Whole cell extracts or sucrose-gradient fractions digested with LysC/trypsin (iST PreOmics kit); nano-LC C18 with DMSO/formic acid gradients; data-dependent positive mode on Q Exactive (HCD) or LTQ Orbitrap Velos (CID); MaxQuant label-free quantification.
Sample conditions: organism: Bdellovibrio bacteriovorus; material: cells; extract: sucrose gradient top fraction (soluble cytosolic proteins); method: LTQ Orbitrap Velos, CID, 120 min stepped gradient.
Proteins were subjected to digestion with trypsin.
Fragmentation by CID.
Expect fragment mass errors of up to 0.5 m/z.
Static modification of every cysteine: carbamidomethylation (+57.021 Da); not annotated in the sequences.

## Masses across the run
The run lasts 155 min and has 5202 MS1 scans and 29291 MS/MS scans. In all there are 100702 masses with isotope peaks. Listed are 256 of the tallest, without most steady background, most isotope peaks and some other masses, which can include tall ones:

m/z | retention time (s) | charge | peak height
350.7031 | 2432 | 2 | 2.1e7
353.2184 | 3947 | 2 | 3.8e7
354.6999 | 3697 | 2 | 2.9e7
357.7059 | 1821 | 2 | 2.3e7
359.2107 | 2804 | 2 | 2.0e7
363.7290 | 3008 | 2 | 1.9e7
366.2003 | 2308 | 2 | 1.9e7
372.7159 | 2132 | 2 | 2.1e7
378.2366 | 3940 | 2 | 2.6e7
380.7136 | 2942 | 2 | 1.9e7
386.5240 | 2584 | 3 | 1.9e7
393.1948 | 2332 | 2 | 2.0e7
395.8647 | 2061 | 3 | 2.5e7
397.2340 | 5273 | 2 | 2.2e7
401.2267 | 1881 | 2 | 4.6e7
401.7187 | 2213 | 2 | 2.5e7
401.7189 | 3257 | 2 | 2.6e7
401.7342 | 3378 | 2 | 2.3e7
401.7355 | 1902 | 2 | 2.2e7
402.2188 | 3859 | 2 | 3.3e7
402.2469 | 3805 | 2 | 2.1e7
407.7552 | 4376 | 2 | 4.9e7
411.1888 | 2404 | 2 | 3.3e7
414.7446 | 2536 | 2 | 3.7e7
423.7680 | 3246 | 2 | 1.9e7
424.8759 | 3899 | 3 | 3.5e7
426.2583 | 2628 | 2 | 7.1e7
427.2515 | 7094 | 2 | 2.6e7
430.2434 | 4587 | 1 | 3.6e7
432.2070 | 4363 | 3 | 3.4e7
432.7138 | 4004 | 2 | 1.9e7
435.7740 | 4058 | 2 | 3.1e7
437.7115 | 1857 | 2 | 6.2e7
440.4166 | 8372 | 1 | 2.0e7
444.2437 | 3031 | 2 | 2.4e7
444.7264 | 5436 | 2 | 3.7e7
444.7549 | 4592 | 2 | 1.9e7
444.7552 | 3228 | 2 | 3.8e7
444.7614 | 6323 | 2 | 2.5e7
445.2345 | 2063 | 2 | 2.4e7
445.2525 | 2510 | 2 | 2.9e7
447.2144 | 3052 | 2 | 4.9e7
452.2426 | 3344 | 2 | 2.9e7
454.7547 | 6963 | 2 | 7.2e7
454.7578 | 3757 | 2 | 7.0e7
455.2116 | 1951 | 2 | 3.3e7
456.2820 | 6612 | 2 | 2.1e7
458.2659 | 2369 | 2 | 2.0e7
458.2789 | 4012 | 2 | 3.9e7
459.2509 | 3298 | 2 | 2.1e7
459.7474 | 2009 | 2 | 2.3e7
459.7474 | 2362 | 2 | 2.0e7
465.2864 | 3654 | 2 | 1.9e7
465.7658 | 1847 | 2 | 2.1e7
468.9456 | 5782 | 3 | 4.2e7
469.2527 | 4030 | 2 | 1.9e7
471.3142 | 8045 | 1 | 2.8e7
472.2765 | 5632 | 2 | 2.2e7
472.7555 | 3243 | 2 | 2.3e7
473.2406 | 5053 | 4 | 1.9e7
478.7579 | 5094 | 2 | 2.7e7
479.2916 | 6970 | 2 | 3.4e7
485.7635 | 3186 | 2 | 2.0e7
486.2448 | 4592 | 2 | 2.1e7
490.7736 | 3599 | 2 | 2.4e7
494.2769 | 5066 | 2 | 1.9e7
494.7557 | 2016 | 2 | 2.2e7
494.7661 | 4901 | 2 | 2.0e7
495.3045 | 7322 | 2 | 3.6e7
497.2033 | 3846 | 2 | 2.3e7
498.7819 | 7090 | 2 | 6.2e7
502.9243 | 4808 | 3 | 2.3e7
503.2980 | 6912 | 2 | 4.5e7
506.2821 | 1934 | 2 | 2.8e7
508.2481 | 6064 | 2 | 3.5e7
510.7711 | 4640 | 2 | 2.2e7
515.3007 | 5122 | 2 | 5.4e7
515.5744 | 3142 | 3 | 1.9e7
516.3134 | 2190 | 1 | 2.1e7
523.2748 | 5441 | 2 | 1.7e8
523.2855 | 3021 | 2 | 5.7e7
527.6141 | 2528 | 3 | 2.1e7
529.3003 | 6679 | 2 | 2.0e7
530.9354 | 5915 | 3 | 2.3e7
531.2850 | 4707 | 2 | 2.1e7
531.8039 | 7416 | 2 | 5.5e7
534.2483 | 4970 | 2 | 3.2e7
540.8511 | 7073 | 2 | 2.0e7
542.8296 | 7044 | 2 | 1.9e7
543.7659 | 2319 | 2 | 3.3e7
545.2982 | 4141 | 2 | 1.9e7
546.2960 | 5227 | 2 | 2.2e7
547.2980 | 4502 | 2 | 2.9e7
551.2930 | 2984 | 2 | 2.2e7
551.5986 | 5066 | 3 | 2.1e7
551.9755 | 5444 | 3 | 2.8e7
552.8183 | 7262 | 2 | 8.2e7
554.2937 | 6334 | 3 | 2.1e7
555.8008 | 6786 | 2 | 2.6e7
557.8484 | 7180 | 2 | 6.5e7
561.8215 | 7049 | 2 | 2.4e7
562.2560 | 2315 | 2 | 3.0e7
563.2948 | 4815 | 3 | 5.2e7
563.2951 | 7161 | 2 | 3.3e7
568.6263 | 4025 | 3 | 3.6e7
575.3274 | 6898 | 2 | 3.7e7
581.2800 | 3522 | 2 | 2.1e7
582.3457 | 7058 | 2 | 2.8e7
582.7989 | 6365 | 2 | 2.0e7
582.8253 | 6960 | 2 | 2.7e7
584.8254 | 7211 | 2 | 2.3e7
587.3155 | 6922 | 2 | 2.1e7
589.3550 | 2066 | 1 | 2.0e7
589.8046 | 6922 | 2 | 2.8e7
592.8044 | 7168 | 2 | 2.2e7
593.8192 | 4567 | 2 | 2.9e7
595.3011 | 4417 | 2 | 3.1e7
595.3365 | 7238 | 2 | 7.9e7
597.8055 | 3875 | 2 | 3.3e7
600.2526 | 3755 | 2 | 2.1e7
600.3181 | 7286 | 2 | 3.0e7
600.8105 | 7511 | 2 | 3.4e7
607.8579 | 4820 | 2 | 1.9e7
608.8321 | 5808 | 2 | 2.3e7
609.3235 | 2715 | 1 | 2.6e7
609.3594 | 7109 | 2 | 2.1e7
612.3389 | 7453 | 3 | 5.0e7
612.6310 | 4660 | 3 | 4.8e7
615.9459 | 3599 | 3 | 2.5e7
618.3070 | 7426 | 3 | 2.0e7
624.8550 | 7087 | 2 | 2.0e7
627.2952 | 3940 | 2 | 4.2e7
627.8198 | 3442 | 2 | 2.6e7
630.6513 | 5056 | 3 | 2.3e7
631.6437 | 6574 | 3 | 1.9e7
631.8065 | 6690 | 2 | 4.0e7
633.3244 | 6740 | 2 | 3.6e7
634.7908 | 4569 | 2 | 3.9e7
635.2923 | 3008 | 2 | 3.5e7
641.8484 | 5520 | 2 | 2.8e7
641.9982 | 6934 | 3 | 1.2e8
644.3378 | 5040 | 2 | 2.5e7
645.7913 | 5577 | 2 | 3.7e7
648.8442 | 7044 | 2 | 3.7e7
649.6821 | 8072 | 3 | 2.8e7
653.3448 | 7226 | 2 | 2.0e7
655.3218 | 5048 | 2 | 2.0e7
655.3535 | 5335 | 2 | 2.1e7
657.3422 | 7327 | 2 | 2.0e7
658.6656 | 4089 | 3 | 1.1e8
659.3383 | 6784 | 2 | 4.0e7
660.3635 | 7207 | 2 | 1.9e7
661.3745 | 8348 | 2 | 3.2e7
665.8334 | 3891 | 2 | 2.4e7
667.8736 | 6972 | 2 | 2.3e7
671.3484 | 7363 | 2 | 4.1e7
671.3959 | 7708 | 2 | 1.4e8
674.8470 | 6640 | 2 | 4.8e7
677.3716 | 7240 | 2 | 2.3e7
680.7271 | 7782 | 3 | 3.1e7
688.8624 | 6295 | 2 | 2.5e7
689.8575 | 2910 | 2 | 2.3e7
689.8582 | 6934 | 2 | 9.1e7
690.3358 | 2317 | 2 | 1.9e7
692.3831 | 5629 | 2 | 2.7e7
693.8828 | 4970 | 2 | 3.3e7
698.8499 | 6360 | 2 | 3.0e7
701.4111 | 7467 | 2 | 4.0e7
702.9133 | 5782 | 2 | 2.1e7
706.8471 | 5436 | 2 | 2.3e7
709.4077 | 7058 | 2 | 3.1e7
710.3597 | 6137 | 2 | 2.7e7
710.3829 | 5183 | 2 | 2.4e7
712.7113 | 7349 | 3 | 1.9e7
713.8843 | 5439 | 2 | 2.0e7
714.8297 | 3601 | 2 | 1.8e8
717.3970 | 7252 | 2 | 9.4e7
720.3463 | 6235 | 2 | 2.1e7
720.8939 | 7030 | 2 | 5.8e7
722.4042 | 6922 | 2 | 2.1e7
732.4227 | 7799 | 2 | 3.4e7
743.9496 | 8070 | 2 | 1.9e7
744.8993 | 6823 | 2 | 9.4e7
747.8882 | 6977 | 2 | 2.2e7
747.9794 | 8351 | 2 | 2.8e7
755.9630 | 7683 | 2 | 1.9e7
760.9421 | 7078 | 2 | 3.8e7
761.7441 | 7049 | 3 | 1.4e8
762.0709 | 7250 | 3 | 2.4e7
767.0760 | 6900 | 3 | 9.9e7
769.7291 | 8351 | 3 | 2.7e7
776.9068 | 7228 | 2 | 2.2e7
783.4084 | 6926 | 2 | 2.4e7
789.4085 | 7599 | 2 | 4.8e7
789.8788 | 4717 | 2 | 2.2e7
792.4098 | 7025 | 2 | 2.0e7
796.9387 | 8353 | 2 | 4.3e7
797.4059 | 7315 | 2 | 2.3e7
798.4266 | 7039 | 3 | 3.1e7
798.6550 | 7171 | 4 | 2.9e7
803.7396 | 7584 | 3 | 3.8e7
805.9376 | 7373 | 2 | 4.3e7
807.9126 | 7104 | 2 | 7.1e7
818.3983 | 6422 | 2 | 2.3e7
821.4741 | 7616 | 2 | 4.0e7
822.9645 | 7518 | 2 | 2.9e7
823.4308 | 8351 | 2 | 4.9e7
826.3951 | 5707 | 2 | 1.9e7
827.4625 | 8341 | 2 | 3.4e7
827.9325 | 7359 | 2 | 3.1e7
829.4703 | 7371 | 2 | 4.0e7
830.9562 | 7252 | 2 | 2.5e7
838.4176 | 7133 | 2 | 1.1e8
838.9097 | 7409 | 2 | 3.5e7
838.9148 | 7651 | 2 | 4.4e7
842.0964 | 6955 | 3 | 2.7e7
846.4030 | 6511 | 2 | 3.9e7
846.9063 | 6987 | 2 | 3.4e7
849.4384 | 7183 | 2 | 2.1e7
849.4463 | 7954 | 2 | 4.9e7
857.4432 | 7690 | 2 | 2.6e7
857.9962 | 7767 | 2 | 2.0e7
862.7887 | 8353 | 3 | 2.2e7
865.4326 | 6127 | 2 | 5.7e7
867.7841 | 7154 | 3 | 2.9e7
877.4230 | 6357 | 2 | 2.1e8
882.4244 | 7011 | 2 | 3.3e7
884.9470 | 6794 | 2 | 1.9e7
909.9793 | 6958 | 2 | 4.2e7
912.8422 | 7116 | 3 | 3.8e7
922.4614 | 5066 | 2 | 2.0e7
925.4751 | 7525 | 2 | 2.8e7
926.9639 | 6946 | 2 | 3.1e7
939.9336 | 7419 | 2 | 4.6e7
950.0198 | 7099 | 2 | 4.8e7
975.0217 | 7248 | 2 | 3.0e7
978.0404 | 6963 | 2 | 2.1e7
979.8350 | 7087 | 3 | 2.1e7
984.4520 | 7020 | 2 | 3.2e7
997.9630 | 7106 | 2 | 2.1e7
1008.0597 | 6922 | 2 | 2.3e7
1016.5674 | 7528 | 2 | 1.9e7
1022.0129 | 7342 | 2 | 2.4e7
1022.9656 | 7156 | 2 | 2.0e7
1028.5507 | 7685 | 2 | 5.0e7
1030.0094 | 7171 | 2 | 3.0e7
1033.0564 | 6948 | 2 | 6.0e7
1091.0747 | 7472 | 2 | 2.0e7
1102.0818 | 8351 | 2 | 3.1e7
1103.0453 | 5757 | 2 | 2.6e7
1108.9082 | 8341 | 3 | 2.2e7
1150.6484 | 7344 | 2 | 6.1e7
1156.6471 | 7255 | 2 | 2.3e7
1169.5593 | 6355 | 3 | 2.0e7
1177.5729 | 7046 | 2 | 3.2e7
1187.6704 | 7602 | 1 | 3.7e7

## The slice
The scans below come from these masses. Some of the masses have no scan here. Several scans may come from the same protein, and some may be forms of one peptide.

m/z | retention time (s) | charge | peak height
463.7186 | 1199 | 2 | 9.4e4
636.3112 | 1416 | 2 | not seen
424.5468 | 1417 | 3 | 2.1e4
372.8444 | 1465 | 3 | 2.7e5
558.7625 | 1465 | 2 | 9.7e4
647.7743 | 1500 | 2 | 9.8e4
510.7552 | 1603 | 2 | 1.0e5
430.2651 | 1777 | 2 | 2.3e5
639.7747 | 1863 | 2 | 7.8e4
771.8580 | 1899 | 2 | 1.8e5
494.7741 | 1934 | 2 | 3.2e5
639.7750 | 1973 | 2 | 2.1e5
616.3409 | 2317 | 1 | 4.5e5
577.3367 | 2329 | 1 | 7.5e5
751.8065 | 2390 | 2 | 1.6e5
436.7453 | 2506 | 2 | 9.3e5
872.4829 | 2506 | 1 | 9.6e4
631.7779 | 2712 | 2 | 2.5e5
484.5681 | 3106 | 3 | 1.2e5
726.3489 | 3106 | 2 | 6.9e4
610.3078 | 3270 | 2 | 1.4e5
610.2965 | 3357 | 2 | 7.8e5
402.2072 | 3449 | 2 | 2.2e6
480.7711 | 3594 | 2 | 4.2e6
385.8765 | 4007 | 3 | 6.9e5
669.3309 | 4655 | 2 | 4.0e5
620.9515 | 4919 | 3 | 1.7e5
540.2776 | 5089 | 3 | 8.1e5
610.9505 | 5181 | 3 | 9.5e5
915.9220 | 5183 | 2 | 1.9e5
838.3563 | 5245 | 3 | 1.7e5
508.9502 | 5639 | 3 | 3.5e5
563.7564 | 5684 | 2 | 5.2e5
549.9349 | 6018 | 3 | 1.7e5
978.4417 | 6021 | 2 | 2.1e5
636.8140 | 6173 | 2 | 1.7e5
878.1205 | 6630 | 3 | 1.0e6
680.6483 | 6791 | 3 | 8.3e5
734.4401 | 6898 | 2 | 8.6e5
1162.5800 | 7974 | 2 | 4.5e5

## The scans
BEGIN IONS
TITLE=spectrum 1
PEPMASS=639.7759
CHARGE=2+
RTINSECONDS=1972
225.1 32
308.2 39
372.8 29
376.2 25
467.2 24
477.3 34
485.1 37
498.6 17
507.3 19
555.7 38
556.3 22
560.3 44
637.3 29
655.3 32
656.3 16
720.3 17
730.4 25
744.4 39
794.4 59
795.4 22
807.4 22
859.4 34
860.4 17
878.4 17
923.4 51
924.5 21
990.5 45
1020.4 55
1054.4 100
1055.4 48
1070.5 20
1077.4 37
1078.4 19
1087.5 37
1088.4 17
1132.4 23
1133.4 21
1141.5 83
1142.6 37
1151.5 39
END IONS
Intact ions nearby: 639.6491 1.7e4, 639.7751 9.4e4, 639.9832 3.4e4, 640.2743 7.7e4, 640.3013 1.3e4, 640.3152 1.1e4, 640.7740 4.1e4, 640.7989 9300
Fragment ions: y3 = 376.2; y4 = 477.3; y7 = 794.4; y8 = 923.4; y9 = 1054.4; y10 = 1141.5; b2 = 225.1; b4 = 485.1; b6 = 655.3; b10 = 1132.4; y6-NH3 = 720.3; b4-H2O = 467.2; b6-H2O = 637.3; b6 13C = 656.3; y7 13C = 795.4; y8 13C = 924.5; y9 13C = 1055.4; y10 13C = 1142.6
Ranking:
- HSMEGIM(+15.99)TNDK, probability 99%
From: Ribonuclease R (vacB, Q6MQN7)

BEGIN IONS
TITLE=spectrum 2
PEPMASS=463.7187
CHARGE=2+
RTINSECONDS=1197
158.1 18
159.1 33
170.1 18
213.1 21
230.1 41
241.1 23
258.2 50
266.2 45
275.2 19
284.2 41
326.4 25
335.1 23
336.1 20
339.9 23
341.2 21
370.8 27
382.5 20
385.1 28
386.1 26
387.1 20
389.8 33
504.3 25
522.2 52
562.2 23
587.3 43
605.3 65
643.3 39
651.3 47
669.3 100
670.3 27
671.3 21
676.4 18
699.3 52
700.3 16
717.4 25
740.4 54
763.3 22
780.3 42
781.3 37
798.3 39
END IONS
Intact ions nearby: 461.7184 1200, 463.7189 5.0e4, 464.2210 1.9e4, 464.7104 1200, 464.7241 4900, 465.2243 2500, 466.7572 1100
Fragment ions: y2 = 284.2; y4 = 522.2; y5 = 669.3; y5++ = 335.1; y6 = 740.4; y6++ = 370.8; b2 = 258.2; b5 = 643.3; b6 = 780.3; y2-H2O = 266.2; y4-H2O = 504.3; y5-H2O++ = 326.4; a2 = 230.1; y5 13C = 670.3
Ranking:
- WAM(+15.99)THHK, probability 99%
From: Uncharacterized protein (Bd1937, Q6MLR9)

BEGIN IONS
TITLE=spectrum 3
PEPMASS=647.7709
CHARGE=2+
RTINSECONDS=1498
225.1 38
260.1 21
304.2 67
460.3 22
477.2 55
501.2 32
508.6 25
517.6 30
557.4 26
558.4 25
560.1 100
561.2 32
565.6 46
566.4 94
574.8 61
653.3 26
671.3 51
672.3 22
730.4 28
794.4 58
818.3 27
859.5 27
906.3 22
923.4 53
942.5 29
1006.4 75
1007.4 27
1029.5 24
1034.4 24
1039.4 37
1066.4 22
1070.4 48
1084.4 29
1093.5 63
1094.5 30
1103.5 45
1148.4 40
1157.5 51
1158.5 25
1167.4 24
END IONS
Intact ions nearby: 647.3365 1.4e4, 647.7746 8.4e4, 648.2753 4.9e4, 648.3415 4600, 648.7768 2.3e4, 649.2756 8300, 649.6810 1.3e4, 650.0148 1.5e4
Compared with scan 1, this peptide measures about 15.99 Da heavier. The peaks in common include that scan's b2, y4, y7 and y8. Shifted by that mass: that scan's b4 to 501.2, b6 to 671.3, b10 to 1148.4, y9 to 1070.4, y10 to 1157.5.
Fragment ions: y4 = 477.2; y7 = 794.4; y8 = 923.4; y9 = 1070.4; y10 = 1157.5; b2 = 225.1; b4 = 501.2; b6 = 671.3; b7 = 818.3; b10 = 1148.4; b10++ = 574.8; y8-NH3 = 906.3; b6-H2O = 653.3; y4-NH3 or b8++ = 460.3; b6 13C = 672.3; y10 13C = 1158.5
Ranking:
- HSM(+15.99)EGIM(+15.99)TNDK, probability 99%
From: Ribonuclease R (vacB, Q6MQN7)

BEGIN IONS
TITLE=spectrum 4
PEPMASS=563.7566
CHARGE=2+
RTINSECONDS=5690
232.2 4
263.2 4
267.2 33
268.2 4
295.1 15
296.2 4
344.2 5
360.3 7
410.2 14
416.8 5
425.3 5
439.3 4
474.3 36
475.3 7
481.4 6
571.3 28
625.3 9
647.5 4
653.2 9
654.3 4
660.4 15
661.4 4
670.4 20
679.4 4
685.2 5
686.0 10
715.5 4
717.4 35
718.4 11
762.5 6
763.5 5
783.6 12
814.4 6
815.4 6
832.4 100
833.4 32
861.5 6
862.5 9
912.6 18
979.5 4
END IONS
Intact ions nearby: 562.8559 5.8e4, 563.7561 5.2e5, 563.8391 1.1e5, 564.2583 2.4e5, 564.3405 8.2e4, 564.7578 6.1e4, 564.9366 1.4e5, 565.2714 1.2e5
Fragment ions: y2 = 232.2; y3 = 360.3; y4 = 474.3; y5 = 660.4; y6 = 717.4; y7 = 832.4; y7++ = 416.8; y8 = 979.5; b2 = 295.1; b3 = 410.2; b5 = 653.2; y7-H2O = 814.4; y7-NH3 = 815.4; a2 = 267.2; a4 = 439.3; a5 = 625.3; y4 13C = 475.3; b5 13C = 654.3; y5 13C = 661.4; y6 13C = 718.4; y7 13C = 833.4
Ranking:
- FFDGWNQGR, probability 99%
From: Uncharacterized protein (Bd1937, Q6MLR9)

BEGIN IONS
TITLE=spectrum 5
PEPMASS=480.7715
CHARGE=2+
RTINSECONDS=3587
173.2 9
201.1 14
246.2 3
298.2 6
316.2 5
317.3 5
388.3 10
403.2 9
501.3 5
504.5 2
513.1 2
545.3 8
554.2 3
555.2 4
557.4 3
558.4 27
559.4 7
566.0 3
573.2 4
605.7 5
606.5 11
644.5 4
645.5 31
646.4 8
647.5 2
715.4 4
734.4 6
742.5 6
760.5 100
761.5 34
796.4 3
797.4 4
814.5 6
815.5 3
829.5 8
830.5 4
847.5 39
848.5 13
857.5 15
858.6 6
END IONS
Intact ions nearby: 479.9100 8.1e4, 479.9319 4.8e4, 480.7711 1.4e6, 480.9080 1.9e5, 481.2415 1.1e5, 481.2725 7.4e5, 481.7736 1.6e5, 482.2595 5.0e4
Fragment ions: y2 = 246.2; y4 = 388.3; y5 = 501.3; y6 = 558.4; y7 = 645.5; y8 = 760.5; y9 = 847.5; b2 = 201.1; b3 = 316.2; b4 = 403.2; b7 = 644.5; b8 = 715.4; b9 = 814.5; y8-H2O = 742.5; y9-H2O = 829.5; b3-H2O = 298.2; b9-H2O = 796.4; a2 = 173.2; a6 = 545.3; y6 13C = 559.4; y7 13C = 646.4; y8 13C = 761.5; b9 13C = 815.5; y9 13C = 848.5
Ranking:
- LSDSGLAAVK, probability 99%
From: NADH dehydrogenase I chain E (nuoE, Q6MIR6)

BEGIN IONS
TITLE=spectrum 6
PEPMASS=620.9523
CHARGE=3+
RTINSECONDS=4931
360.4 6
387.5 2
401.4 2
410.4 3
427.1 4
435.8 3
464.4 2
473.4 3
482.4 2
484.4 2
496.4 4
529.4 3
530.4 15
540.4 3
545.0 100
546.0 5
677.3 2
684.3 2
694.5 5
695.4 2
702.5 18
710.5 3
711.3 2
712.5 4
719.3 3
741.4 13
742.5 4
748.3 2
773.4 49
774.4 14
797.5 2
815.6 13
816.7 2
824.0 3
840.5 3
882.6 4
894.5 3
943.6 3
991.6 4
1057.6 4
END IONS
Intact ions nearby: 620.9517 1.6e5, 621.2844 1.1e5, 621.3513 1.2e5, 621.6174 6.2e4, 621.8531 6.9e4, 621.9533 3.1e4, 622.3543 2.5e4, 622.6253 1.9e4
Fragment ions: y6 = 797.5; y7 = 894.5; y8 = 991.6; y8++ = 496.4; y9++ = 545.0; b6 = 702.5; b7 = 773.4; b8++ = 435.8; b7 13C = 774.4
Ranking:
- DRDEEGAPPPLFQM(+15.99)DK, probability 90%
From: Type II secretion system protein GspH (Bd1590, Q6MMN6)

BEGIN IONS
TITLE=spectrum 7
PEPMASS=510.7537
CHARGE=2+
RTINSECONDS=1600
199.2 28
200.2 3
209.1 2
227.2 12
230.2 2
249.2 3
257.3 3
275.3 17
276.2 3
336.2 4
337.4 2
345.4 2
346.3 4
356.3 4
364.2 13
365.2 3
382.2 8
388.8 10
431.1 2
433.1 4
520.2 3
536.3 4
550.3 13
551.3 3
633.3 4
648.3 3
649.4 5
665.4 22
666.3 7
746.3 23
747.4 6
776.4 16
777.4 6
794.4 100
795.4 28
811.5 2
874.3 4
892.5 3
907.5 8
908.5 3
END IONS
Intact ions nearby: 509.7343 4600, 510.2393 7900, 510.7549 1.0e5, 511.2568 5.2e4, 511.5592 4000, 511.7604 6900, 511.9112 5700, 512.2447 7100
Fragment ions: y2 = 275.3; y4 = 550.3; y5 = 665.4; y6 = 794.4; y7 = 907.5; b2 = 227.2; b3 = 356.3; b6 = 746.3; y2-H2O = 257.3; y5-NH3 = 648.3; y6-H2O = 776.4; y6-H2O++ = 388.8; b2-H2O = 209.1; a2 = 199.2; y4 13C = 551.3; y5 13C = 666.3; b6 13C = 747.4; y6 13C = 795.4; y7 13C = 908.5
Ranking:
- LIEDCDKK, probability 99%
From: ABC transporter, ATP-binding protein (Bd3566, Q6MHH8)

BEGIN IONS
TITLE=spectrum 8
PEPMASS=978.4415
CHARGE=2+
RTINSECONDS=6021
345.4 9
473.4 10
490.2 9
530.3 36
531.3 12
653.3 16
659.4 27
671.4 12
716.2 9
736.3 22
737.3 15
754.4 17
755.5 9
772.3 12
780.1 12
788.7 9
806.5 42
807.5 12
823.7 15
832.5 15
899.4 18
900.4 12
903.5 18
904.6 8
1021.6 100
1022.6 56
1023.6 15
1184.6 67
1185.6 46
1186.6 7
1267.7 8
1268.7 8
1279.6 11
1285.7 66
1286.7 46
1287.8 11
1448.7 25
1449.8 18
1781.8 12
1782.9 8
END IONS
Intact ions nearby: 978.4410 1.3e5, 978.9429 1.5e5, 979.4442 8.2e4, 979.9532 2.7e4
Fragment ions: y3 = 345.4; y4 = 473.4; y5 = 530.3; y6 = 659.4; y7 = 806.5; y9 = 1021.6; y10 = 1184.6; y11 = 1285.7; y12 = 1448.7; y14++ = 832.5; b5 = 671.4; b6 = 772.3; b15 = 1781.8; y8-NH3 = 903.5; y11-H2O = 1267.7; y11-NH3 = 1268.7; y13-H2O++ = 780.1; y14-H2O++ = 823.7; b4-H2O = 490.2; b5-H2O = 653.3; b6-H2O = 754.4; b10-H2O = 1279.6; y5 13C = 531.3; b6-H2O 13C = 755.5; y7 13C = 807.5; y8-NH3 13C = 904.6; y9 13C = 1022.6; y10 13C = 1185.6; y11 13C = 1286.7; y12 13C = 1449.8; b15 13C = 1782.9
Ranking:
- EYSQYTYTNFEGQAVR, probability 99%
From: DUF4288 domain-containing protein (Bd1363, Q6MN97)

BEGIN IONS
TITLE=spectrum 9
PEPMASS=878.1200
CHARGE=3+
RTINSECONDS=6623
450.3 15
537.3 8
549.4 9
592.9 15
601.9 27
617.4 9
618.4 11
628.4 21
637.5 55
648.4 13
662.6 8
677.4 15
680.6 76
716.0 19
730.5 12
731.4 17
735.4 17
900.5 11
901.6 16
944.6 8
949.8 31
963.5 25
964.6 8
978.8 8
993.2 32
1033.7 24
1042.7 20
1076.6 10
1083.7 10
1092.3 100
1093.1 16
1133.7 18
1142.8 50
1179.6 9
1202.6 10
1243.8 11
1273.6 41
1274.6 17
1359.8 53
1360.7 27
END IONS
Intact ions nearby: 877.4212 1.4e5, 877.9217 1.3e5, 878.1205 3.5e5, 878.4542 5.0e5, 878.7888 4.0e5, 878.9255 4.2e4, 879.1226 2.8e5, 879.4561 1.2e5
Fragment ions: y4 = 450.3; y5 = 549.4; y6 = 648.4; y7 = 735.4; y9 = 963.5; y10 = 1076.6; y11 = 1133.7; y13 = 1359.8; y13++ = 680.6; y14++ = 716.0; y19++ = 978.8; b7 = 677.4; b10 = 944.6; b11++ = 537.3; b12 = 1202.6; b12++ = 601.9; b13 = 1273.6; b13++ = 637.5; b19++ = 949.8; b20++ = 993.2; b21++ = 1042.7; b22++ = 1092.3; b23++ = 1142.8; b25++ = 1243.8; b13-H2O++ = 628.4; b21-H2O++ = 1033.7; y9 13C = 964.6; b13 13C = 1274.6; y13 13C = 1360.7
Ranking:
- HQAPAATPVAEEAPEGIDLSVVTTTK, probability 99%
From: Uncharacterized protein (Bd1937, Q6MLR9)

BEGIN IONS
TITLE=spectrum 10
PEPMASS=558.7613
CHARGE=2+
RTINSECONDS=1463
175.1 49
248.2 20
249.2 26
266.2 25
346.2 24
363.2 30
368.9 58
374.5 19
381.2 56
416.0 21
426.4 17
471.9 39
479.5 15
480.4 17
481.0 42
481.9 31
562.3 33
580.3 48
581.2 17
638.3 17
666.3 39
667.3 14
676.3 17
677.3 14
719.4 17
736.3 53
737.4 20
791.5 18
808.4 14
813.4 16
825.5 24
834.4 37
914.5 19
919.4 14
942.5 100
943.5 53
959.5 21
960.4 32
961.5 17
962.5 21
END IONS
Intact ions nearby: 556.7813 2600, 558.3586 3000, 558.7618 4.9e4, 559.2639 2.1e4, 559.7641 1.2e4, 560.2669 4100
Fragment ions: y1 = 175.1; y4 = 580.3; y5 = 736.3; y5++ = 368.9; y6++ = 426.4; b2 = 266.2; b3 = 381.2; b5 = 666.3; b6 = 813.4; b7 = 942.5; b7++ = 471.9; y5-NH3 = 719.4; y7-NH3 = 962.5; b2-H2O = 248.2; b2-NH3 = 249.2; b3-H2O = 363.2; a5 = 638.3; y4 13C = 581.2; b5 13C = 667.3; y5 13C = 737.4; b7 13C = 943.5
Ranking:
- HQDREFER, probability 99%
From: Ribonuclease R (vacB, Q6MQN7)

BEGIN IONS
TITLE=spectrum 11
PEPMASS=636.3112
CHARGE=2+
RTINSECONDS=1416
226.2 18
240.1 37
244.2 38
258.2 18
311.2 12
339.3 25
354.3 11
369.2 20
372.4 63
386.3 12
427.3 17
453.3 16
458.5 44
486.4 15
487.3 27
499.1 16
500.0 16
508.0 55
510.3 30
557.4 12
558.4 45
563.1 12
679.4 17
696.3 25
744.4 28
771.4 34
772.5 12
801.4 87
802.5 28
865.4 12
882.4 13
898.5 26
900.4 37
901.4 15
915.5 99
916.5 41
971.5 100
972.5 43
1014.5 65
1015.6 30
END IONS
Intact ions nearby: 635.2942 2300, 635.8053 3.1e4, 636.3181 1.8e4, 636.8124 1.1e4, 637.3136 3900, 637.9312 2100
Fragment ions: y2 = 244.2; y3 = 372.4; y4 = 487.3; y5 = 558.4; y7 = 744.4; y8 = 801.4; y9 = 915.5; y9++ = 458.5; y10 = 1014.5; y10++ = 508.0; b2 = 258.2; b9 = 900.4; y2-H2O = 226.2; y3-H2O = 354.3; y9-NH3 = 898.5; b2-H2O = 240.1; b3-H2O = 339.3; b4-H2O = 453.3; b5-H2O = 510.3; b7-H2O = 696.3; b9-H2O = 882.4; y8 13C = 802.5; b9 13C = 901.4; y9 13C = 916.5; y10 13C = 1015.6
Ranking:
- EQVNGDAADKPK, probability 90%
From: Ribonuclease R (vacB, Q6MQN7)

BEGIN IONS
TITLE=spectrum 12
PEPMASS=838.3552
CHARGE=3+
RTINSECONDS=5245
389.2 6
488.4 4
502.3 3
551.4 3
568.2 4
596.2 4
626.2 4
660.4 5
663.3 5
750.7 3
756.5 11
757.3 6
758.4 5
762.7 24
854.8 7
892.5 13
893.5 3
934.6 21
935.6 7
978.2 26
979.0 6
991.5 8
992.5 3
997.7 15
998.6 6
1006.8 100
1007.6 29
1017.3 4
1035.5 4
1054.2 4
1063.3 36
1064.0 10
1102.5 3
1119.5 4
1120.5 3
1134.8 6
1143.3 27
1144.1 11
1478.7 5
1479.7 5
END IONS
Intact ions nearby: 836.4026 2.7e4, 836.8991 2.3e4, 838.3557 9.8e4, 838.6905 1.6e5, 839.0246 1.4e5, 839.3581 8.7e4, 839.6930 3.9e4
Fragment ions: y5 = 663.3; y7 = 892.5; y8 = 991.5; y12 = 1478.7; y16++ = 934.6; y17++ = 978.2; y18++ = 1006.8; y19++ = 1063.3; y20++ = 1143.3; y20+++ = 762.7; b3 = 389.2; b4 = 502.3; b10 = 1035.5; y9-NH3 = 1102.5; y18-H2O++ = 997.7; y19-H2O++ = 1054.2; y20-H2O+++ = 756.5; y7 13C = 893.5; y8 13C = 992.5; y12 13C = 1479.7
Ranking:
- VECLGSCGTAPMMQVNDSYHEK, probability 99%
From: NADH dehydrogenase I chain E (nuoE, Q6MIR6)

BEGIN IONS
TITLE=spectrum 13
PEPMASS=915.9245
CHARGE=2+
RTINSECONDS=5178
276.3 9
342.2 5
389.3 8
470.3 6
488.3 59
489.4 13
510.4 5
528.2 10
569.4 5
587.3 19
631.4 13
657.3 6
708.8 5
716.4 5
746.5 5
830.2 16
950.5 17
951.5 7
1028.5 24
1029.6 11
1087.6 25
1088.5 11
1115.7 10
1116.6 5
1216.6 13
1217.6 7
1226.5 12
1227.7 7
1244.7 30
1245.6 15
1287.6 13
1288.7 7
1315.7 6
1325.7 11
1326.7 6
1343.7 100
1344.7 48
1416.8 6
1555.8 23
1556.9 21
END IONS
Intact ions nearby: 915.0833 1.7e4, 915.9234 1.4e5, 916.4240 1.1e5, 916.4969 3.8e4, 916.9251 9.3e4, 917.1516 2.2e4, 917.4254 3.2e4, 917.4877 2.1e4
Fragment ions: y2 = 276.3; y4 = 488.3; y5 = 587.3; y8 = 950.5; y9 = 1087.6; y10 = 1216.6; y11 = 1287.6; y12 = 1416.8; y12++ = 708.8; y14++ = 830.2; b9 = 1028.5; b10 = 1115.7; b11 = 1244.7; b12 = 1343.7; b14 = 1555.8; y4-H2O = 470.3; y5-H2O = 569.4; b11-H2O = 1226.5; b12-H2O = 1325.7; a12 = 1315.7; y4 13C = 489.4; y8 13C = 951.5; b9 13C = 1029.6; y9 13C = 1088.5; b10 13C = 1116.6; y10 13C = 1217.6; b11-H2O 13C = 1227.7; b11 13C = 1245.6; y11 13C = 1288.7; b12-H2O 13C = 1326.7; b12 13C = 1344.7; b14 13C = 1556.9
Ranking:
- ATLEEAEHFSEVPDEK, probability 99%
From: Ribonuclease R (vacB, Q6MQN7)

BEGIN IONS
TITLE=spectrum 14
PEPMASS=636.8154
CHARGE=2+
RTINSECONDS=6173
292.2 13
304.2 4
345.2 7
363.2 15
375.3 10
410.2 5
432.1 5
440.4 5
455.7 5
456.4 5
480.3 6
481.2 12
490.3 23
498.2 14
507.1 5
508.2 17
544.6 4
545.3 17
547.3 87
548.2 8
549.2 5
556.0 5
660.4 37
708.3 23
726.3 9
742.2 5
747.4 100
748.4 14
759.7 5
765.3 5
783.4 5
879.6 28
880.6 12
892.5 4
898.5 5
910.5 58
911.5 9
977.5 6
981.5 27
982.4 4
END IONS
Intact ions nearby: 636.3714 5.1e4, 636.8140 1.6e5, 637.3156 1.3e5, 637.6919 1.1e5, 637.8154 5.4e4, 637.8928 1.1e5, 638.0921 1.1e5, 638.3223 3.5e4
Fragment ions: y3 = 375.3; y4 = 490.3; y5 = 547.3; y6 = 660.4; y7 = 747.4; y8 = 910.5; y8++ = 455.7; y9 = 981.5; b3 = 292.2; b4 = 363.2; b7 = 726.3; b8 = 783.4; b9 = 898.5; y8-H2O = 892.5; b4-H2O = 345.2; b5-H2O = 508.2; b7-H2O = 708.3; b8-H2O = 765.3; a5 = 498.2; y5 13C = 548.2; y7 13C = 748.4; y8 13C = 911.5; y9 13C = 982.4
Ranking:
- SGFAYSIGDSIR, probability 99%
From: Ribonuclease R (vacB, Q6MQN7)

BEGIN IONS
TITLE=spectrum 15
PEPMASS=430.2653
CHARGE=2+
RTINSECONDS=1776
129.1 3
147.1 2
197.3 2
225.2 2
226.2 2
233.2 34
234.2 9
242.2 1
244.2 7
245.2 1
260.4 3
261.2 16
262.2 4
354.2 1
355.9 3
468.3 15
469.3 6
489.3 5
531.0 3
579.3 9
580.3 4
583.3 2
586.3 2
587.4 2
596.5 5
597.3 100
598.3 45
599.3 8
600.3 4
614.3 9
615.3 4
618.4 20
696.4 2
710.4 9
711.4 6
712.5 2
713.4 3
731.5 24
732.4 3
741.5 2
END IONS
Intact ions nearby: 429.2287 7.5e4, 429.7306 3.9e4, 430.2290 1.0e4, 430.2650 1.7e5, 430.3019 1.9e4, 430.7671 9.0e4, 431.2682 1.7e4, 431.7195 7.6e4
Fragment ions: y1 = 147.1; y4 = 489.3; y5 = 618.4; y6 = 731.5; y1-H2O = 129.1; b2-NH3 = 225.2; b3-NH3 = 354.2; b5-NH3 = 583.3; b6-NH3 = 696.4; y6 13C = 732.4
Ranking:
- KLETQIK, probability 90%
From: ABC transporter, ATP-binding protein (Bd3566, Q6MHH8)

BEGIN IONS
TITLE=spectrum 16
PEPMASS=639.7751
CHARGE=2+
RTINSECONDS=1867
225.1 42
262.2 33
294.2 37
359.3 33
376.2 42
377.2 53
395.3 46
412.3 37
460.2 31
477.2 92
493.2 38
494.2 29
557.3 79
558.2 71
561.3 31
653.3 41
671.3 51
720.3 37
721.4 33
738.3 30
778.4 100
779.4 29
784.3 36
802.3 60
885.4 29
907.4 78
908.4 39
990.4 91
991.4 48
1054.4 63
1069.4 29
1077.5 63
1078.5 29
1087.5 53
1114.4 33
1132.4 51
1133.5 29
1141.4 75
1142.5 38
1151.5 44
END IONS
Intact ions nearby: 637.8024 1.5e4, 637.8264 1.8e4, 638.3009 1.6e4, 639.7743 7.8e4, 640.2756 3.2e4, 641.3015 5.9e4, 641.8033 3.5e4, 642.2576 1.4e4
The same precursor as scan 1, but 2 min earlier. A modification may sit on another residue here, which would move the fragments between the two sites. Recurring here: scan 1's b2, b10, y3, y4, y9 and y10.
Fragment ions: y2 = 262.2; y3 = 376.2; y4 = 477.2; y6 = 721.4; y7 = 778.4; y8 = 907.4; y9 = 1054.4; y10 = 1141.4; b2 = 225.1; b6 = 671.3; b7 = 802.3; b10 = 1132.4; b6-H2O = 653.3; b7-H2O = 784.3; b8-H2O = 885.4; b10-H2O = 1114.4; y7 13C = 779.4; y8 13C = 908.4; b10 13C = 1133.5; y10 13C = 1142.5
Ranking:
- HSM(+15.99)EGIMTNDK, probability 99%
From: Ribonuclease R (vacB, Q6MQN7)

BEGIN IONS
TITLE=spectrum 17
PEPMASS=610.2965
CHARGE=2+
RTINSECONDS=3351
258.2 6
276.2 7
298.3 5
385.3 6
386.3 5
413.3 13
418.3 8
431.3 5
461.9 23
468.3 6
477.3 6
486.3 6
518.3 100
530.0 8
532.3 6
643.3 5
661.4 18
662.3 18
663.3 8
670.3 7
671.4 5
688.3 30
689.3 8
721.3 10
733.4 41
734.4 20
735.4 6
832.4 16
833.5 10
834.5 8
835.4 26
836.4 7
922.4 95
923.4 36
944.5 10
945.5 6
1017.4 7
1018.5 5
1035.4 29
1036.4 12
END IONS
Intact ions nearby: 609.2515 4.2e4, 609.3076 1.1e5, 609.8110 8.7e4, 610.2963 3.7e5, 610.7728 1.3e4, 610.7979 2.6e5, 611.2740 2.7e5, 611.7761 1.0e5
Fragment ions: y2 = 276.2; y6 = 688.3; y7 = 835.4; y7++ = 418.3; y8 = 922.4; y8++ = 461.9; y9 = 1035.4; y9++ = 518.3; b3 = 298.3; b4 = 385.3; b5 = 532.3; b6 = 661.4; b9 = 944.5; y2-H2O = 258.2; y6-H2O = 670.3; y9-H2O = 1017.4; b6-H2O = 643.3; y6 13C = 689.3; y7 13C = 836.4; y8 13C = 923.4; b9 13C = 945.5; y9 13C = 1036.4
Ranking:
- LAISM(+15.99)EPGEEK, probability 99%
From: Type II secretion system protein GspH (Bd1590, Q6MMN6)

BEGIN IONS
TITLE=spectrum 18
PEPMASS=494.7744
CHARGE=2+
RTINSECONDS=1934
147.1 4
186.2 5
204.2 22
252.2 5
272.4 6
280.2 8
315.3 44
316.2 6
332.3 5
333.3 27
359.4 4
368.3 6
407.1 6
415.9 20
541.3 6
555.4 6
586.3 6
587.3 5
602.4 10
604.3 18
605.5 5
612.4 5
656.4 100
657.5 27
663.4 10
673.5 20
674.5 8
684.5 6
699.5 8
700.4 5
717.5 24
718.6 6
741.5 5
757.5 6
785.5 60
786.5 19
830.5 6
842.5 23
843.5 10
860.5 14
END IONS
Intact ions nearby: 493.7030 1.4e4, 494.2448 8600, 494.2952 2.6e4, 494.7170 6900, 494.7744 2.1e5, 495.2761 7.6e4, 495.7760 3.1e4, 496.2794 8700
Fragment ions: y1 = 147.1; y2 = 204.2; y3 = 333.3; y5 = 604.3; y6 = 717.5; y6++ = 359.4; y7 = 830.5; y7++ = 415.9; b3 = 272.4; b5 = 541.3; b6 = 656.4; b7 = 785.5; b8 = 842.5; y2-H2O = 186.2; y3-H2O = 315.3; y5-H2O = 586.3; y6-H2O = 699.5; b4-NH3 = 368.3; a7 = 757.5; y5 13C = 605.5; b6 13C = 657.5; y6 13C = 718.6; b7 13C = 786.5; b8 13C = 843.5
Ranking:
- TGLIRDEGK, probability 99%
From: Ribonuclease R (vacB, Q6MQN7)

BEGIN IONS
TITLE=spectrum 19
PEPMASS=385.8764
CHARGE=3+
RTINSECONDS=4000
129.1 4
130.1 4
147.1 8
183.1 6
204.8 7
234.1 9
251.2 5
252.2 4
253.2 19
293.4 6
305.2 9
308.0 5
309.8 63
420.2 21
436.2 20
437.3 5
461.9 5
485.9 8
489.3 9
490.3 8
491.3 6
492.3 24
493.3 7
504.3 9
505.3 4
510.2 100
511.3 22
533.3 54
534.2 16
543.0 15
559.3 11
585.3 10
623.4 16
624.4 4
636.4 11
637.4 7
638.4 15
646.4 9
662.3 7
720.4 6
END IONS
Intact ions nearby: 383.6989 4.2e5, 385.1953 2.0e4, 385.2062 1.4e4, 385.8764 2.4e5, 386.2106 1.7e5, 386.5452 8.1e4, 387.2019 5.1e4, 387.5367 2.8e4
Fragment ions: y1 = 147.1; y2 = 234.1; y4 = 510.2; y5 = 623.4; y6 = 720.4; y8++ = 485.9; y9++ = 543.0; b4 = 436.2; b5 = 533.3; b6 = 646.4; b8++ = 461.9; y1-H2O = 129.1; y1-NH3 = 130.1; y4-H2O = 492.3; b3-H2O = 305.2; b4 13C = 437.3; y4 13C = 511.3; b5 13C = 534.2; y5 13C = 624.4
Ranking:
- ANHIPLEFSK, probability 99%
From: Ribonuclease R (vacB, Q6MQN7)

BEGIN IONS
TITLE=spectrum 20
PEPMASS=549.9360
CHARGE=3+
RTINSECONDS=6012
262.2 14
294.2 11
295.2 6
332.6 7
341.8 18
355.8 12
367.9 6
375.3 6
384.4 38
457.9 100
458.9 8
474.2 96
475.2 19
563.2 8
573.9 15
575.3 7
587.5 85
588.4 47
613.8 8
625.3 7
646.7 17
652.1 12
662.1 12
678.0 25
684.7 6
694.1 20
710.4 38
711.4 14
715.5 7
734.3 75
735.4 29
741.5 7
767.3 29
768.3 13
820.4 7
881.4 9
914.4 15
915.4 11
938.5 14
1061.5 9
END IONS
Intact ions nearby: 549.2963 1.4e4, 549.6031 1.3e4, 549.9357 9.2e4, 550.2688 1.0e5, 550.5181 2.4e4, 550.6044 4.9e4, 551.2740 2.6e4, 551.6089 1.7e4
Fragment ions: y2 = 262.2; y4 = 474.2; y6 = 734.3; y6++ = 367.9; y7 = 881.4; y8 = 938.5; y12++ = 678.0; b2 = 294.2; b5 = 563.2; b6 = 710.4; b6++ = 355.8; b7 = 767.3; b7++ = 384.4; b8 = 914.4; b8++ = 457.9; b9 = 1061.5; b12++ = 694.1; b7-H2O++ = 375.3; b10++ or y5 = 587.5; y4 13C = 475.2; b6 13C = 711.4; y6 13C = 735.4; b7 13C = 768.3; b8 13C = 915.4
Ranking:
- RHPDGFGFFIPDDK, probability 99%
From: Ribonuclease R (vacB, Q6MQN7)

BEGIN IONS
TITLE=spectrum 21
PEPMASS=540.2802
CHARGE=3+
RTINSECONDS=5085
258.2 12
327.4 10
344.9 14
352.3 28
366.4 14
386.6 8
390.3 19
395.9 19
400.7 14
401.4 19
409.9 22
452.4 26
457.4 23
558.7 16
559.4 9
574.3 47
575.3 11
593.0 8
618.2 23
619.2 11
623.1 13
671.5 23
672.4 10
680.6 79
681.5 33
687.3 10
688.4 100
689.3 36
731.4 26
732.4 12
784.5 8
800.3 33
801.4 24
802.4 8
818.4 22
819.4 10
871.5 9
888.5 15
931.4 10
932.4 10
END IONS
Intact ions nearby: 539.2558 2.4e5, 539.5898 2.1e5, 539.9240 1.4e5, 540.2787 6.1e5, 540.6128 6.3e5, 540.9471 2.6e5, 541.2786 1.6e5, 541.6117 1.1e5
Fragment ions: y3 = 390.3; y5 = 574.3; y6 = 688.4; y6++ = 344.9; y7++ = 401.4; y8 = 888.5; b5 = 618.2; b6 = 731.4; b6++ = 366.4; b7 = 818.4; b7++ = 409.9; b8 = 931.4; b10++ = 558.7; y2-H2O = 258.2; y7-NH3 = 784.5; b7-H2O = 800.3; b8-H2O++ = 457.4; y5 13C = 575.3; b5 13C = 619.2; y6 13C = 689.3; b6 13C = 732.4; b7 13C = 819.4
Ranking:
- PYHGYISLNAINEK, probability 99%
From: Uncharacterized protein (Bd1937, Q6MLR9)

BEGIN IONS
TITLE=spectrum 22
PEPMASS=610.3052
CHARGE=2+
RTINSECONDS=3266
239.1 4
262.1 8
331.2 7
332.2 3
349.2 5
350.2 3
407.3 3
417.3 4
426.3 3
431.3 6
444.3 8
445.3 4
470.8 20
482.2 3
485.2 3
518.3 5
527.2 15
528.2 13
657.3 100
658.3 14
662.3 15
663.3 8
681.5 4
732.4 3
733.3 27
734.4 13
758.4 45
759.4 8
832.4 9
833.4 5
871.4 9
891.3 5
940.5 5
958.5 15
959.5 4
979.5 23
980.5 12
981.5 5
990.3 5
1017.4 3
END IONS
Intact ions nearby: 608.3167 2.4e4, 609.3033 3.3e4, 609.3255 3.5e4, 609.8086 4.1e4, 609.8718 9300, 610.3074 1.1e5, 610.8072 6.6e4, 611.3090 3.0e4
Fragment ions: y3 = 431.3; y5 = 657.3; y6 = 758.4; y7 = 871.4; y8 = 958.5; b2 = 262.1; b3 = 349.2; y8-H2O = 940.5; y8-H2O++ = 470.8; b3-H2O = 331.2; b4-H2O = 444.3; a9 = 1017.4; y5 13C = 658.3; y6 13C = 759.4; y8 13C = 959.5
Ranking:
- FNSLTPEQQR, probability 90%
From: Autonomous glycyl radical cofactor (grcA, P68067, Escherichia coli)

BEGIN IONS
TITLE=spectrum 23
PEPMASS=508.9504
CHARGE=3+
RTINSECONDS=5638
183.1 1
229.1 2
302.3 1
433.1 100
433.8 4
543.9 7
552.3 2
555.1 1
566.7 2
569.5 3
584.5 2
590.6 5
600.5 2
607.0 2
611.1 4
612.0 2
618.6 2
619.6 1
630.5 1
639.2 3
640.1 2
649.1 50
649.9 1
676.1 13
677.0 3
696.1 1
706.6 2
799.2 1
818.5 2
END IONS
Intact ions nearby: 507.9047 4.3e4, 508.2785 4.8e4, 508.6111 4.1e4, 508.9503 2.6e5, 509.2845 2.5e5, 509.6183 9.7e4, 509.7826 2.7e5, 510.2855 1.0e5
Fragment ions: y9++ = 543.9; y10++ = 600.5; y11++ = 649.1; y11+++ = 433.1; y12++ = 706.6; b12++ = 676.1
Ranking:
- LDPLIGREDVIER, probability 99%
From: ATP-dependent Clp protease subunit (clpA, Q6MNG8)

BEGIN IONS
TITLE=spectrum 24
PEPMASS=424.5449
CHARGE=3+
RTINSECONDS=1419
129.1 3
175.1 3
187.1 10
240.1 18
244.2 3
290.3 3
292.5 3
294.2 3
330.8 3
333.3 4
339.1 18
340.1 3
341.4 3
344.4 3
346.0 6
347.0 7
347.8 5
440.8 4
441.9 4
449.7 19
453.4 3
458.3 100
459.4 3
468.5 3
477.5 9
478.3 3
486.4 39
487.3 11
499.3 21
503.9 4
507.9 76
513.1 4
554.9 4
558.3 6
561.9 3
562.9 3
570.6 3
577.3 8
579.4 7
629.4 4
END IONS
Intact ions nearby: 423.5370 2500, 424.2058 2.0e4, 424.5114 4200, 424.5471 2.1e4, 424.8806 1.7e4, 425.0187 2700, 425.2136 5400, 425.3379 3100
The same neutral mass as scan 11, at another charge and at about the same time. Recurring here: scan 11's y5, y9++ and y10++.
Fragment ions: y5 = 558.3; y6 = 629.4; y9++ = 458.3; y10++ = 507.9; y1-H2O = 129.1; b2-H2O = 240.1; b3-H2O or y10+++ = 339.1; y9-NH3++ or y9-H2O++ = 449.7
Ranking:
- EQVNGDAADKPK, probability 99%
From: Ribonuclease R (vacB, Q6MQN7)

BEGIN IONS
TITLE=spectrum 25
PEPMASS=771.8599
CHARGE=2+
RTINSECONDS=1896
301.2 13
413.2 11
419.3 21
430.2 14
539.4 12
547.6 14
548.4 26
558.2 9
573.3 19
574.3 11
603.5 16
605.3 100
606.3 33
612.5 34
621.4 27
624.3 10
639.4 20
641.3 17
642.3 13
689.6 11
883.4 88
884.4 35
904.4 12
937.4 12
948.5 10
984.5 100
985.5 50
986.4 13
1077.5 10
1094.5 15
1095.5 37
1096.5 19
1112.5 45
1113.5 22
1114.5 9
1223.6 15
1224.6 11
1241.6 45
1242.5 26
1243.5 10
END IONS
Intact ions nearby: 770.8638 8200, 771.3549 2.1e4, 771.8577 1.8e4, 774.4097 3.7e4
Fragment ions: nothing assigned
Ranking: none found

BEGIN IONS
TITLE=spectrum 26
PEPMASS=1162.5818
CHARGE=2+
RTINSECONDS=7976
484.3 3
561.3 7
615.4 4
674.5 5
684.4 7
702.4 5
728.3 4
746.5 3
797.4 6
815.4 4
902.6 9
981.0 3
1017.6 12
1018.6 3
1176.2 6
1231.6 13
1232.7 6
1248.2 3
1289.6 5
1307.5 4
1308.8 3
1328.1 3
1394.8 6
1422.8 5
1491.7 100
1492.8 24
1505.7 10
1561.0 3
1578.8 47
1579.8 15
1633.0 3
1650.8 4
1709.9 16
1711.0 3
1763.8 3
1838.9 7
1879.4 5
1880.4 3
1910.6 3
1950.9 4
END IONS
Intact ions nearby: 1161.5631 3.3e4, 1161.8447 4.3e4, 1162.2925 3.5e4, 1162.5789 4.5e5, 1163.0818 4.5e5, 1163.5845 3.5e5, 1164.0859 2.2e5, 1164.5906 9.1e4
Fragment ions: nothing assigned
Ranking: no confident match

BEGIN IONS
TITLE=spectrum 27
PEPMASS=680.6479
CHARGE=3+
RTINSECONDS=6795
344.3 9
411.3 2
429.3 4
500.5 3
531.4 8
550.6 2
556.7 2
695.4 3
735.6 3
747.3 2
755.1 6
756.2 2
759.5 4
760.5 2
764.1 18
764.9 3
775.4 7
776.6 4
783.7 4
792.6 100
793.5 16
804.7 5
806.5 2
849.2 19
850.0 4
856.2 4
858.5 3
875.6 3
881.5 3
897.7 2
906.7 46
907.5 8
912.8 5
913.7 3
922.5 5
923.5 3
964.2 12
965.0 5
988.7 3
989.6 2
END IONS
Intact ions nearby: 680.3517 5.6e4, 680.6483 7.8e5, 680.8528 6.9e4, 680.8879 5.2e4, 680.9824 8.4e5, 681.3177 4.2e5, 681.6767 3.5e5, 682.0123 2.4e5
Fragment ions: y4 = 531.4; y6 = 775.4; y7 = 922.5; y11++ = 735.6; y12++ = 764.1; y13++ = 792.6; y14++ = 849.2; y15++ = 906.7; y16++ = 964.2; b3 = 344.3; y7 13C = 923.5
Ranking:
- LDDLGGDRFEFDEENLR, probability 99%
From: Ribonuclease R (vacB, Q6MQN7)

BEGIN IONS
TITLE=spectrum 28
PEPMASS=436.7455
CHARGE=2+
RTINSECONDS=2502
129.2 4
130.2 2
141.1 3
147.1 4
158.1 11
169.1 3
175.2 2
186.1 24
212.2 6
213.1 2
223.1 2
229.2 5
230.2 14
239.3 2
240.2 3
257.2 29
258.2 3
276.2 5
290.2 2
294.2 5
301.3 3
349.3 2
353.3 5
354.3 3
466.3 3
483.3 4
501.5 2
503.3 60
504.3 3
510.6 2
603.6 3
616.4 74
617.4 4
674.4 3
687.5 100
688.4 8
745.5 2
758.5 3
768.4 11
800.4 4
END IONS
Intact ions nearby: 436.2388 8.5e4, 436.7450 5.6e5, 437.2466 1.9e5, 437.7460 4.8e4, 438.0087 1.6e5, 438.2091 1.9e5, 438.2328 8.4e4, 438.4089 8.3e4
Fragment ions: y1 = 147.1; y2 = 276.2; y4 = 503.3; y5 = 616.4; y6 = 687.5; y7 = 758.5; b2 = 186.1; b3 = 257.2; b5 = 483.3; y1-H2O = 129.2; b2-NH3 = 169.1; b3-NH3 = 240.2; b5-NH3 = 466.3; a2 = 158.1; a3 = 229.2; y4 13C = 504.3; y5 13C = 617.4; y6 13C = 688.4
Ranking:
- NAALLNEK, probability 99%
From: Uncharacterized protein (Bd1937, Q6MLR9)

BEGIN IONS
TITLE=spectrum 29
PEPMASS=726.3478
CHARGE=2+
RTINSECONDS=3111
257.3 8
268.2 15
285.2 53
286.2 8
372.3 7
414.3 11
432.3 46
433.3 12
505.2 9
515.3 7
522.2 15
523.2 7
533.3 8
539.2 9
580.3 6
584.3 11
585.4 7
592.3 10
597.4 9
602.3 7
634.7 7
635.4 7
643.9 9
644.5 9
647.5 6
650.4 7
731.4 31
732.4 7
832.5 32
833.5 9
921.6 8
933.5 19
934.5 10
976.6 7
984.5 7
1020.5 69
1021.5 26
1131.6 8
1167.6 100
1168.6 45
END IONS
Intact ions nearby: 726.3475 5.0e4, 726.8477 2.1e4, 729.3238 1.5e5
Fragment ions: y6 = 533.3; y8 = 731.4; y9 = 832.5; y10 = 933.5; y11 = 1020.5; y12 = 1167.6; y12++ = 584.3; b2 = 285.2; b3 = 432.3; b9 = 976.6; y6-H2O = 515.3; y13-H2O++ = 643.9; b2-NH3 = 268.2; b3-H2O = 414.3; b5-H2O = 602.3; a5 = 592.3; a2 or y2-H2O = 257.3; b3 13C = 433.3; y8 13C = 732.4; y9 13C = 833.5; y10 13C = 934.5; y11 13C = 1021.5; y12 13C = 1168.6
Ranking:
- FHFSTTPTGGSGQK, probability 99%
From: ATP-dependent Clp protease subunit (clpA, Q6MNG8)

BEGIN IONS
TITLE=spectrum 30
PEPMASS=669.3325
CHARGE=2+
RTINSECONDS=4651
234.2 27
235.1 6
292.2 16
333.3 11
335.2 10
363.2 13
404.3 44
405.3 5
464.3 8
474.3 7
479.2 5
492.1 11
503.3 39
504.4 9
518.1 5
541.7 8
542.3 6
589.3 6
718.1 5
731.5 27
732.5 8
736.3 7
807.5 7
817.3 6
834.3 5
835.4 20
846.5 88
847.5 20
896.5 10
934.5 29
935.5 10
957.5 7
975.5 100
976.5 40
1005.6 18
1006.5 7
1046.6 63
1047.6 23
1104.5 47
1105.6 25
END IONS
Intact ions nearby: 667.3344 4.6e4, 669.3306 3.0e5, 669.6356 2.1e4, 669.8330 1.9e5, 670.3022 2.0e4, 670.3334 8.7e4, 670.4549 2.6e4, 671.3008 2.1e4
Fragment ions: y2 = 234.2; y3 = 333.3; y4 = 404.3; y5 = 503.3; y7 = 731.5; y8 = 846.5; y9 = 975.5; y10 = 1046.6; b3 = 292.2; b4 = 363.2; b5 = 492.1; b7 = 736.3; b8 = 835.4; b9 = 934.5; b10 = 1005.6; b11 = 1104.5; y9-H2O = 957.5; y9-H2O++ = 479.2; b5-H2O = 474.3; b6-H2O = 589.3; b8-H2O = 817.3; a4 = 335.2; a5 = 464.3; a8 = 807.5; y4 13C = 405.3; y5 13C = 504.4; y7 13C = 732.5; y8 13C = 847.5; b9 13C = 935.5; y9 13C = 976.5; b10 13C = 1006.5; y10 13C = 1047.6; b11 13C = 1105.6
Ranking:
- AGYAEDEVVAVSK, probability 99%
From: Autonomous glycyl radical cofactor (grcA, P68067, Escherichia coli)

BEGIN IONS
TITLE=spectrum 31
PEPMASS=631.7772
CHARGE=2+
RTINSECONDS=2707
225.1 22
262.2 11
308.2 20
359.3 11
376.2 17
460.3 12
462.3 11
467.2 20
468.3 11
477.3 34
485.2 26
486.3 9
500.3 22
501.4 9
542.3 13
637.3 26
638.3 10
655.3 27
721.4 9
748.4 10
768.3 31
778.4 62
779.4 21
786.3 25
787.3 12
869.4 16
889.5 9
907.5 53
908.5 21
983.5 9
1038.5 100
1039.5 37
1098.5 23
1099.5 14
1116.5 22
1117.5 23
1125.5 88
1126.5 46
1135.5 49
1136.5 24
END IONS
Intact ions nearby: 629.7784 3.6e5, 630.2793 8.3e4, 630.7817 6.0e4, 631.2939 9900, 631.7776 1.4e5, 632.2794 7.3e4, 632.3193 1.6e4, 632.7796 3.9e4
Against scan 16, this peptide measures about 16.00 Da lighter. Recurring here: scan 16's b2, y2, y3, y4, y6, y7 and y8. Shifted by that mass: that scan's b6 to 655.3, b7 to 786.3, b10 to 1116.5, y9 to 1038.5, y10 to 1125.5.
Fragment ions: y2 = 262.2; y3 = 376.2; y4 = 477.3; y6 = 721.4; y7 = 778.4; y8 = 907.5; y9 = 1038.5; y10 = 1125.5; b2 = 225.1; b4 = 485.2; b5 = 542.3; b6 = 655.3; b7 = 786.3; b10 = 1116.5; y3-NH3 = 359.3; y4-NH3 = 460.3; y8-H2O = 889.5; b4-H2O = 467.2; b6-H2O = 637.3; b7-H2O = 768.3; b8-H2O = 869.4; b9-H2O = 983.5; b10-H2O = 1098.5; b4 13C = 486.3; b6-H2O 13C = 638.3; y7 13C = 779.4; b7 13C = 787.3; y8 13C = 908.5; y9 13C = 1039.5; y10 13C = 1126.5
Ranking:
- HSMEGIMTNDK, probability 99%
From: Ribonuclease R (vacB, Q6MQN7)

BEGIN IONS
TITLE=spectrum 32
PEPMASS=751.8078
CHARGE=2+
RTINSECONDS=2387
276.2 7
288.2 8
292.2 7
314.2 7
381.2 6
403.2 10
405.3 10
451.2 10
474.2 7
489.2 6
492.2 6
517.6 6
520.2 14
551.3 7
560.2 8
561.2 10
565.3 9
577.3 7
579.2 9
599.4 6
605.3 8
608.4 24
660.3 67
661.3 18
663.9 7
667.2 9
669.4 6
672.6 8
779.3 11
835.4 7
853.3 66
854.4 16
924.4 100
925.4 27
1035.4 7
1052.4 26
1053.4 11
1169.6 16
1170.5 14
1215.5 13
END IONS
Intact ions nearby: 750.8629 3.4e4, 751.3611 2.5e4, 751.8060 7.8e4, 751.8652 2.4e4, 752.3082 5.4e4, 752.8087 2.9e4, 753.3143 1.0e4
Fragment ions: y2 = 276.2; y3 = 405.3; y4 = 520.2; y5 = 667.2; y7 = 853.3; y8 = 924.4; y9 = 1052.4; y10 = 1215.5; y10++ = 608.4; b3 = 288.2; b4 = 451.2; b5 = 579.2; b7 = 779.3; y7-H2O = 835.4; y9-NH3 = 1035.4; y10-H2O++ = 599.4; y11-H2O++ = 663.9; b5-H2O = 561.2; a5 = 551.3; y7 13C = 854.4; y8 13C = 925.4; y9 13C = 1053.4
Ranking:
- SAEYQAEGM(+15.99)DETR, probability 99%
From: ATP-dependent Clp protease subunit (clpA, Q6MNG8)

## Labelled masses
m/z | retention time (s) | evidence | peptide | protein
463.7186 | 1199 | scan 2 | WAM(+15.99)THHK | Uncharacterized protein (Q6MLR9)
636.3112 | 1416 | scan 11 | EQVNGDAADKPK | vacB
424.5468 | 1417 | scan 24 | EQVNGDAADKPK | vacB
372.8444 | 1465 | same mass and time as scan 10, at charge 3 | HQDREFER | vacB
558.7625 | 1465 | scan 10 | HQDREFER | vacB
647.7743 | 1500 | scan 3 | HSM(+15.99)EGIM(+15.99)TNDK | vacB
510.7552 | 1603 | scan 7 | LIEDCDKK | ABC transporter, ATP-binding protein (Q6MHH8)
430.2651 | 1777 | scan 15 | KLETQIK | ABC transporter, ATP-binding protein (Q6MHH8)
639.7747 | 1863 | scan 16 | HSM(+15.99)EGIMTNDK | vacB
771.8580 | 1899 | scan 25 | not assigned | -
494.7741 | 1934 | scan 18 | TGLIRDEGK | vacB
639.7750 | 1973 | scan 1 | HSMEGIM(+15.99)TNDK | vacB
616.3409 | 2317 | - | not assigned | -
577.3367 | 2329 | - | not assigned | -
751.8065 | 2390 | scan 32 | SAEYQAEGM(+15.99)DETR | clpA
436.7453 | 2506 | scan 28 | NAALLNEK | Uncharacterized protein (Q6MLR9)
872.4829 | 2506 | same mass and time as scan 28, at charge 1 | NAALLNEK | Uncharacterized protein (Q6MLR9)
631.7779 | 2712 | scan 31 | HSMEGIMTNDK | vacB
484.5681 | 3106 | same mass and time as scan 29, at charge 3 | FHFSTTPTGGSGQK | clpA
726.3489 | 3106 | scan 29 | FHFSTTPTGGSGQK | clpA
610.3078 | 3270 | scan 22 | FNSLTPEQQR | grcA
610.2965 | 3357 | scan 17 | LAISM(+15.99)EPGEEK | Type II secretion system protein GspH (Q6MMN6)
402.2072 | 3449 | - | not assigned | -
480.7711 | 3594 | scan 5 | LSDSGLAAVK | nuoE
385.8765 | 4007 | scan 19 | ANHIPLEFSK | vacB
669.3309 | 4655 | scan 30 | AGYAEDEVVAVSK | grcA
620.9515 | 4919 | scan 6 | DRDEEGAPPPLFQM(+15.99)DK | Type II secretion system protein GspH (Q6MMN6)
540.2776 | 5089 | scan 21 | PYHGYISLNAINEK | Uncharacterized protein (Q6MLR9)
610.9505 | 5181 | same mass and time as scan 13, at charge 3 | ATLEEAEHFSEVPDEK | vacB
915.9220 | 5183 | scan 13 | ATLEEAEHFSEVPDEK | vacB
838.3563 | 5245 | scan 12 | VECLGSCGTAPMMQVNDSYHEK | nuoE
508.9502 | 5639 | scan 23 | LDPLIGREDVIER | clpA
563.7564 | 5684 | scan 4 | FFDGWNQGR | Uncharacterized protein (Q6MLR9)
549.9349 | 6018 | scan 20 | RHPDGFGFFIPDDK | vacB
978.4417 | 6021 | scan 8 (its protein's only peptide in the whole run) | EYSQYTYTNFEGQAVR | DUF4288 domain-containing protein (Q6MN97) (rests on one peptide)
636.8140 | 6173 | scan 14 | SGFAYSIGDSIR | vacB
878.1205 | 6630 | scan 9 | HQAPAATPVAEEAPEGIDLSVVTTTK | Uncharacterized protein (Q6MLR9)
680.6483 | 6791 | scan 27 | LDDLGGDRFEFDEENLR | vacB
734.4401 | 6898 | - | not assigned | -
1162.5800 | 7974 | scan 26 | not assigned | -

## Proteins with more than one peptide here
- Scans 1, 3, 10, 11, 13, 14, 16, 18, 19, 20, 24, 27 and 31: 9 peptides of Ribonuclease R (vacB, Q6MQN7). These scans cover residues 13-26, 36-46, 86-94, 154-179, 586-602, 608-619, 679-686 and 782-793 of its 858 residues.
- Scans 2, 4, 9, 21 and 28: 5 peptides of Uncharacterized protein (Bd1937, Q6MLR9). These scans cover residues 107-113, 194-219, 400-407 and 470-492 of its 543 residues.
- Scans 5 and 12: 2 peptides of NADH dehydrogenase I chain E (nuoE, Q6MIR6). These scans cover residues 6-15 and 124-145 of its 159 residues.
- Scans 6 and 17: 2 peptides of Type II secretion system protein GspH (Bd1590, Q6MMN6). These scans cover residues 65-75 and 97-112 of its 194 residues.
- Scans 7 and 15: 2 peptides of ABC transporter, ATP-binding protein (Bd3566, Q6MHH8). These scans cover residues 541-547 and 552-559 of its 622 residues.
- Scans 22 and 30: 2 peptides of Autonomous glycyl radical cofactor (grcA, P68067, Escherichia coli). These scans cover residues 36-48 and 107-116 of its 127 residues.
- Scans 23, 29 and 32: 3 peptides of ATP-dependent Clp protease subunit (clpA, Q6MNG8). These scans cover residues 166-178, 198-210 and 755-768 of its 776 residues.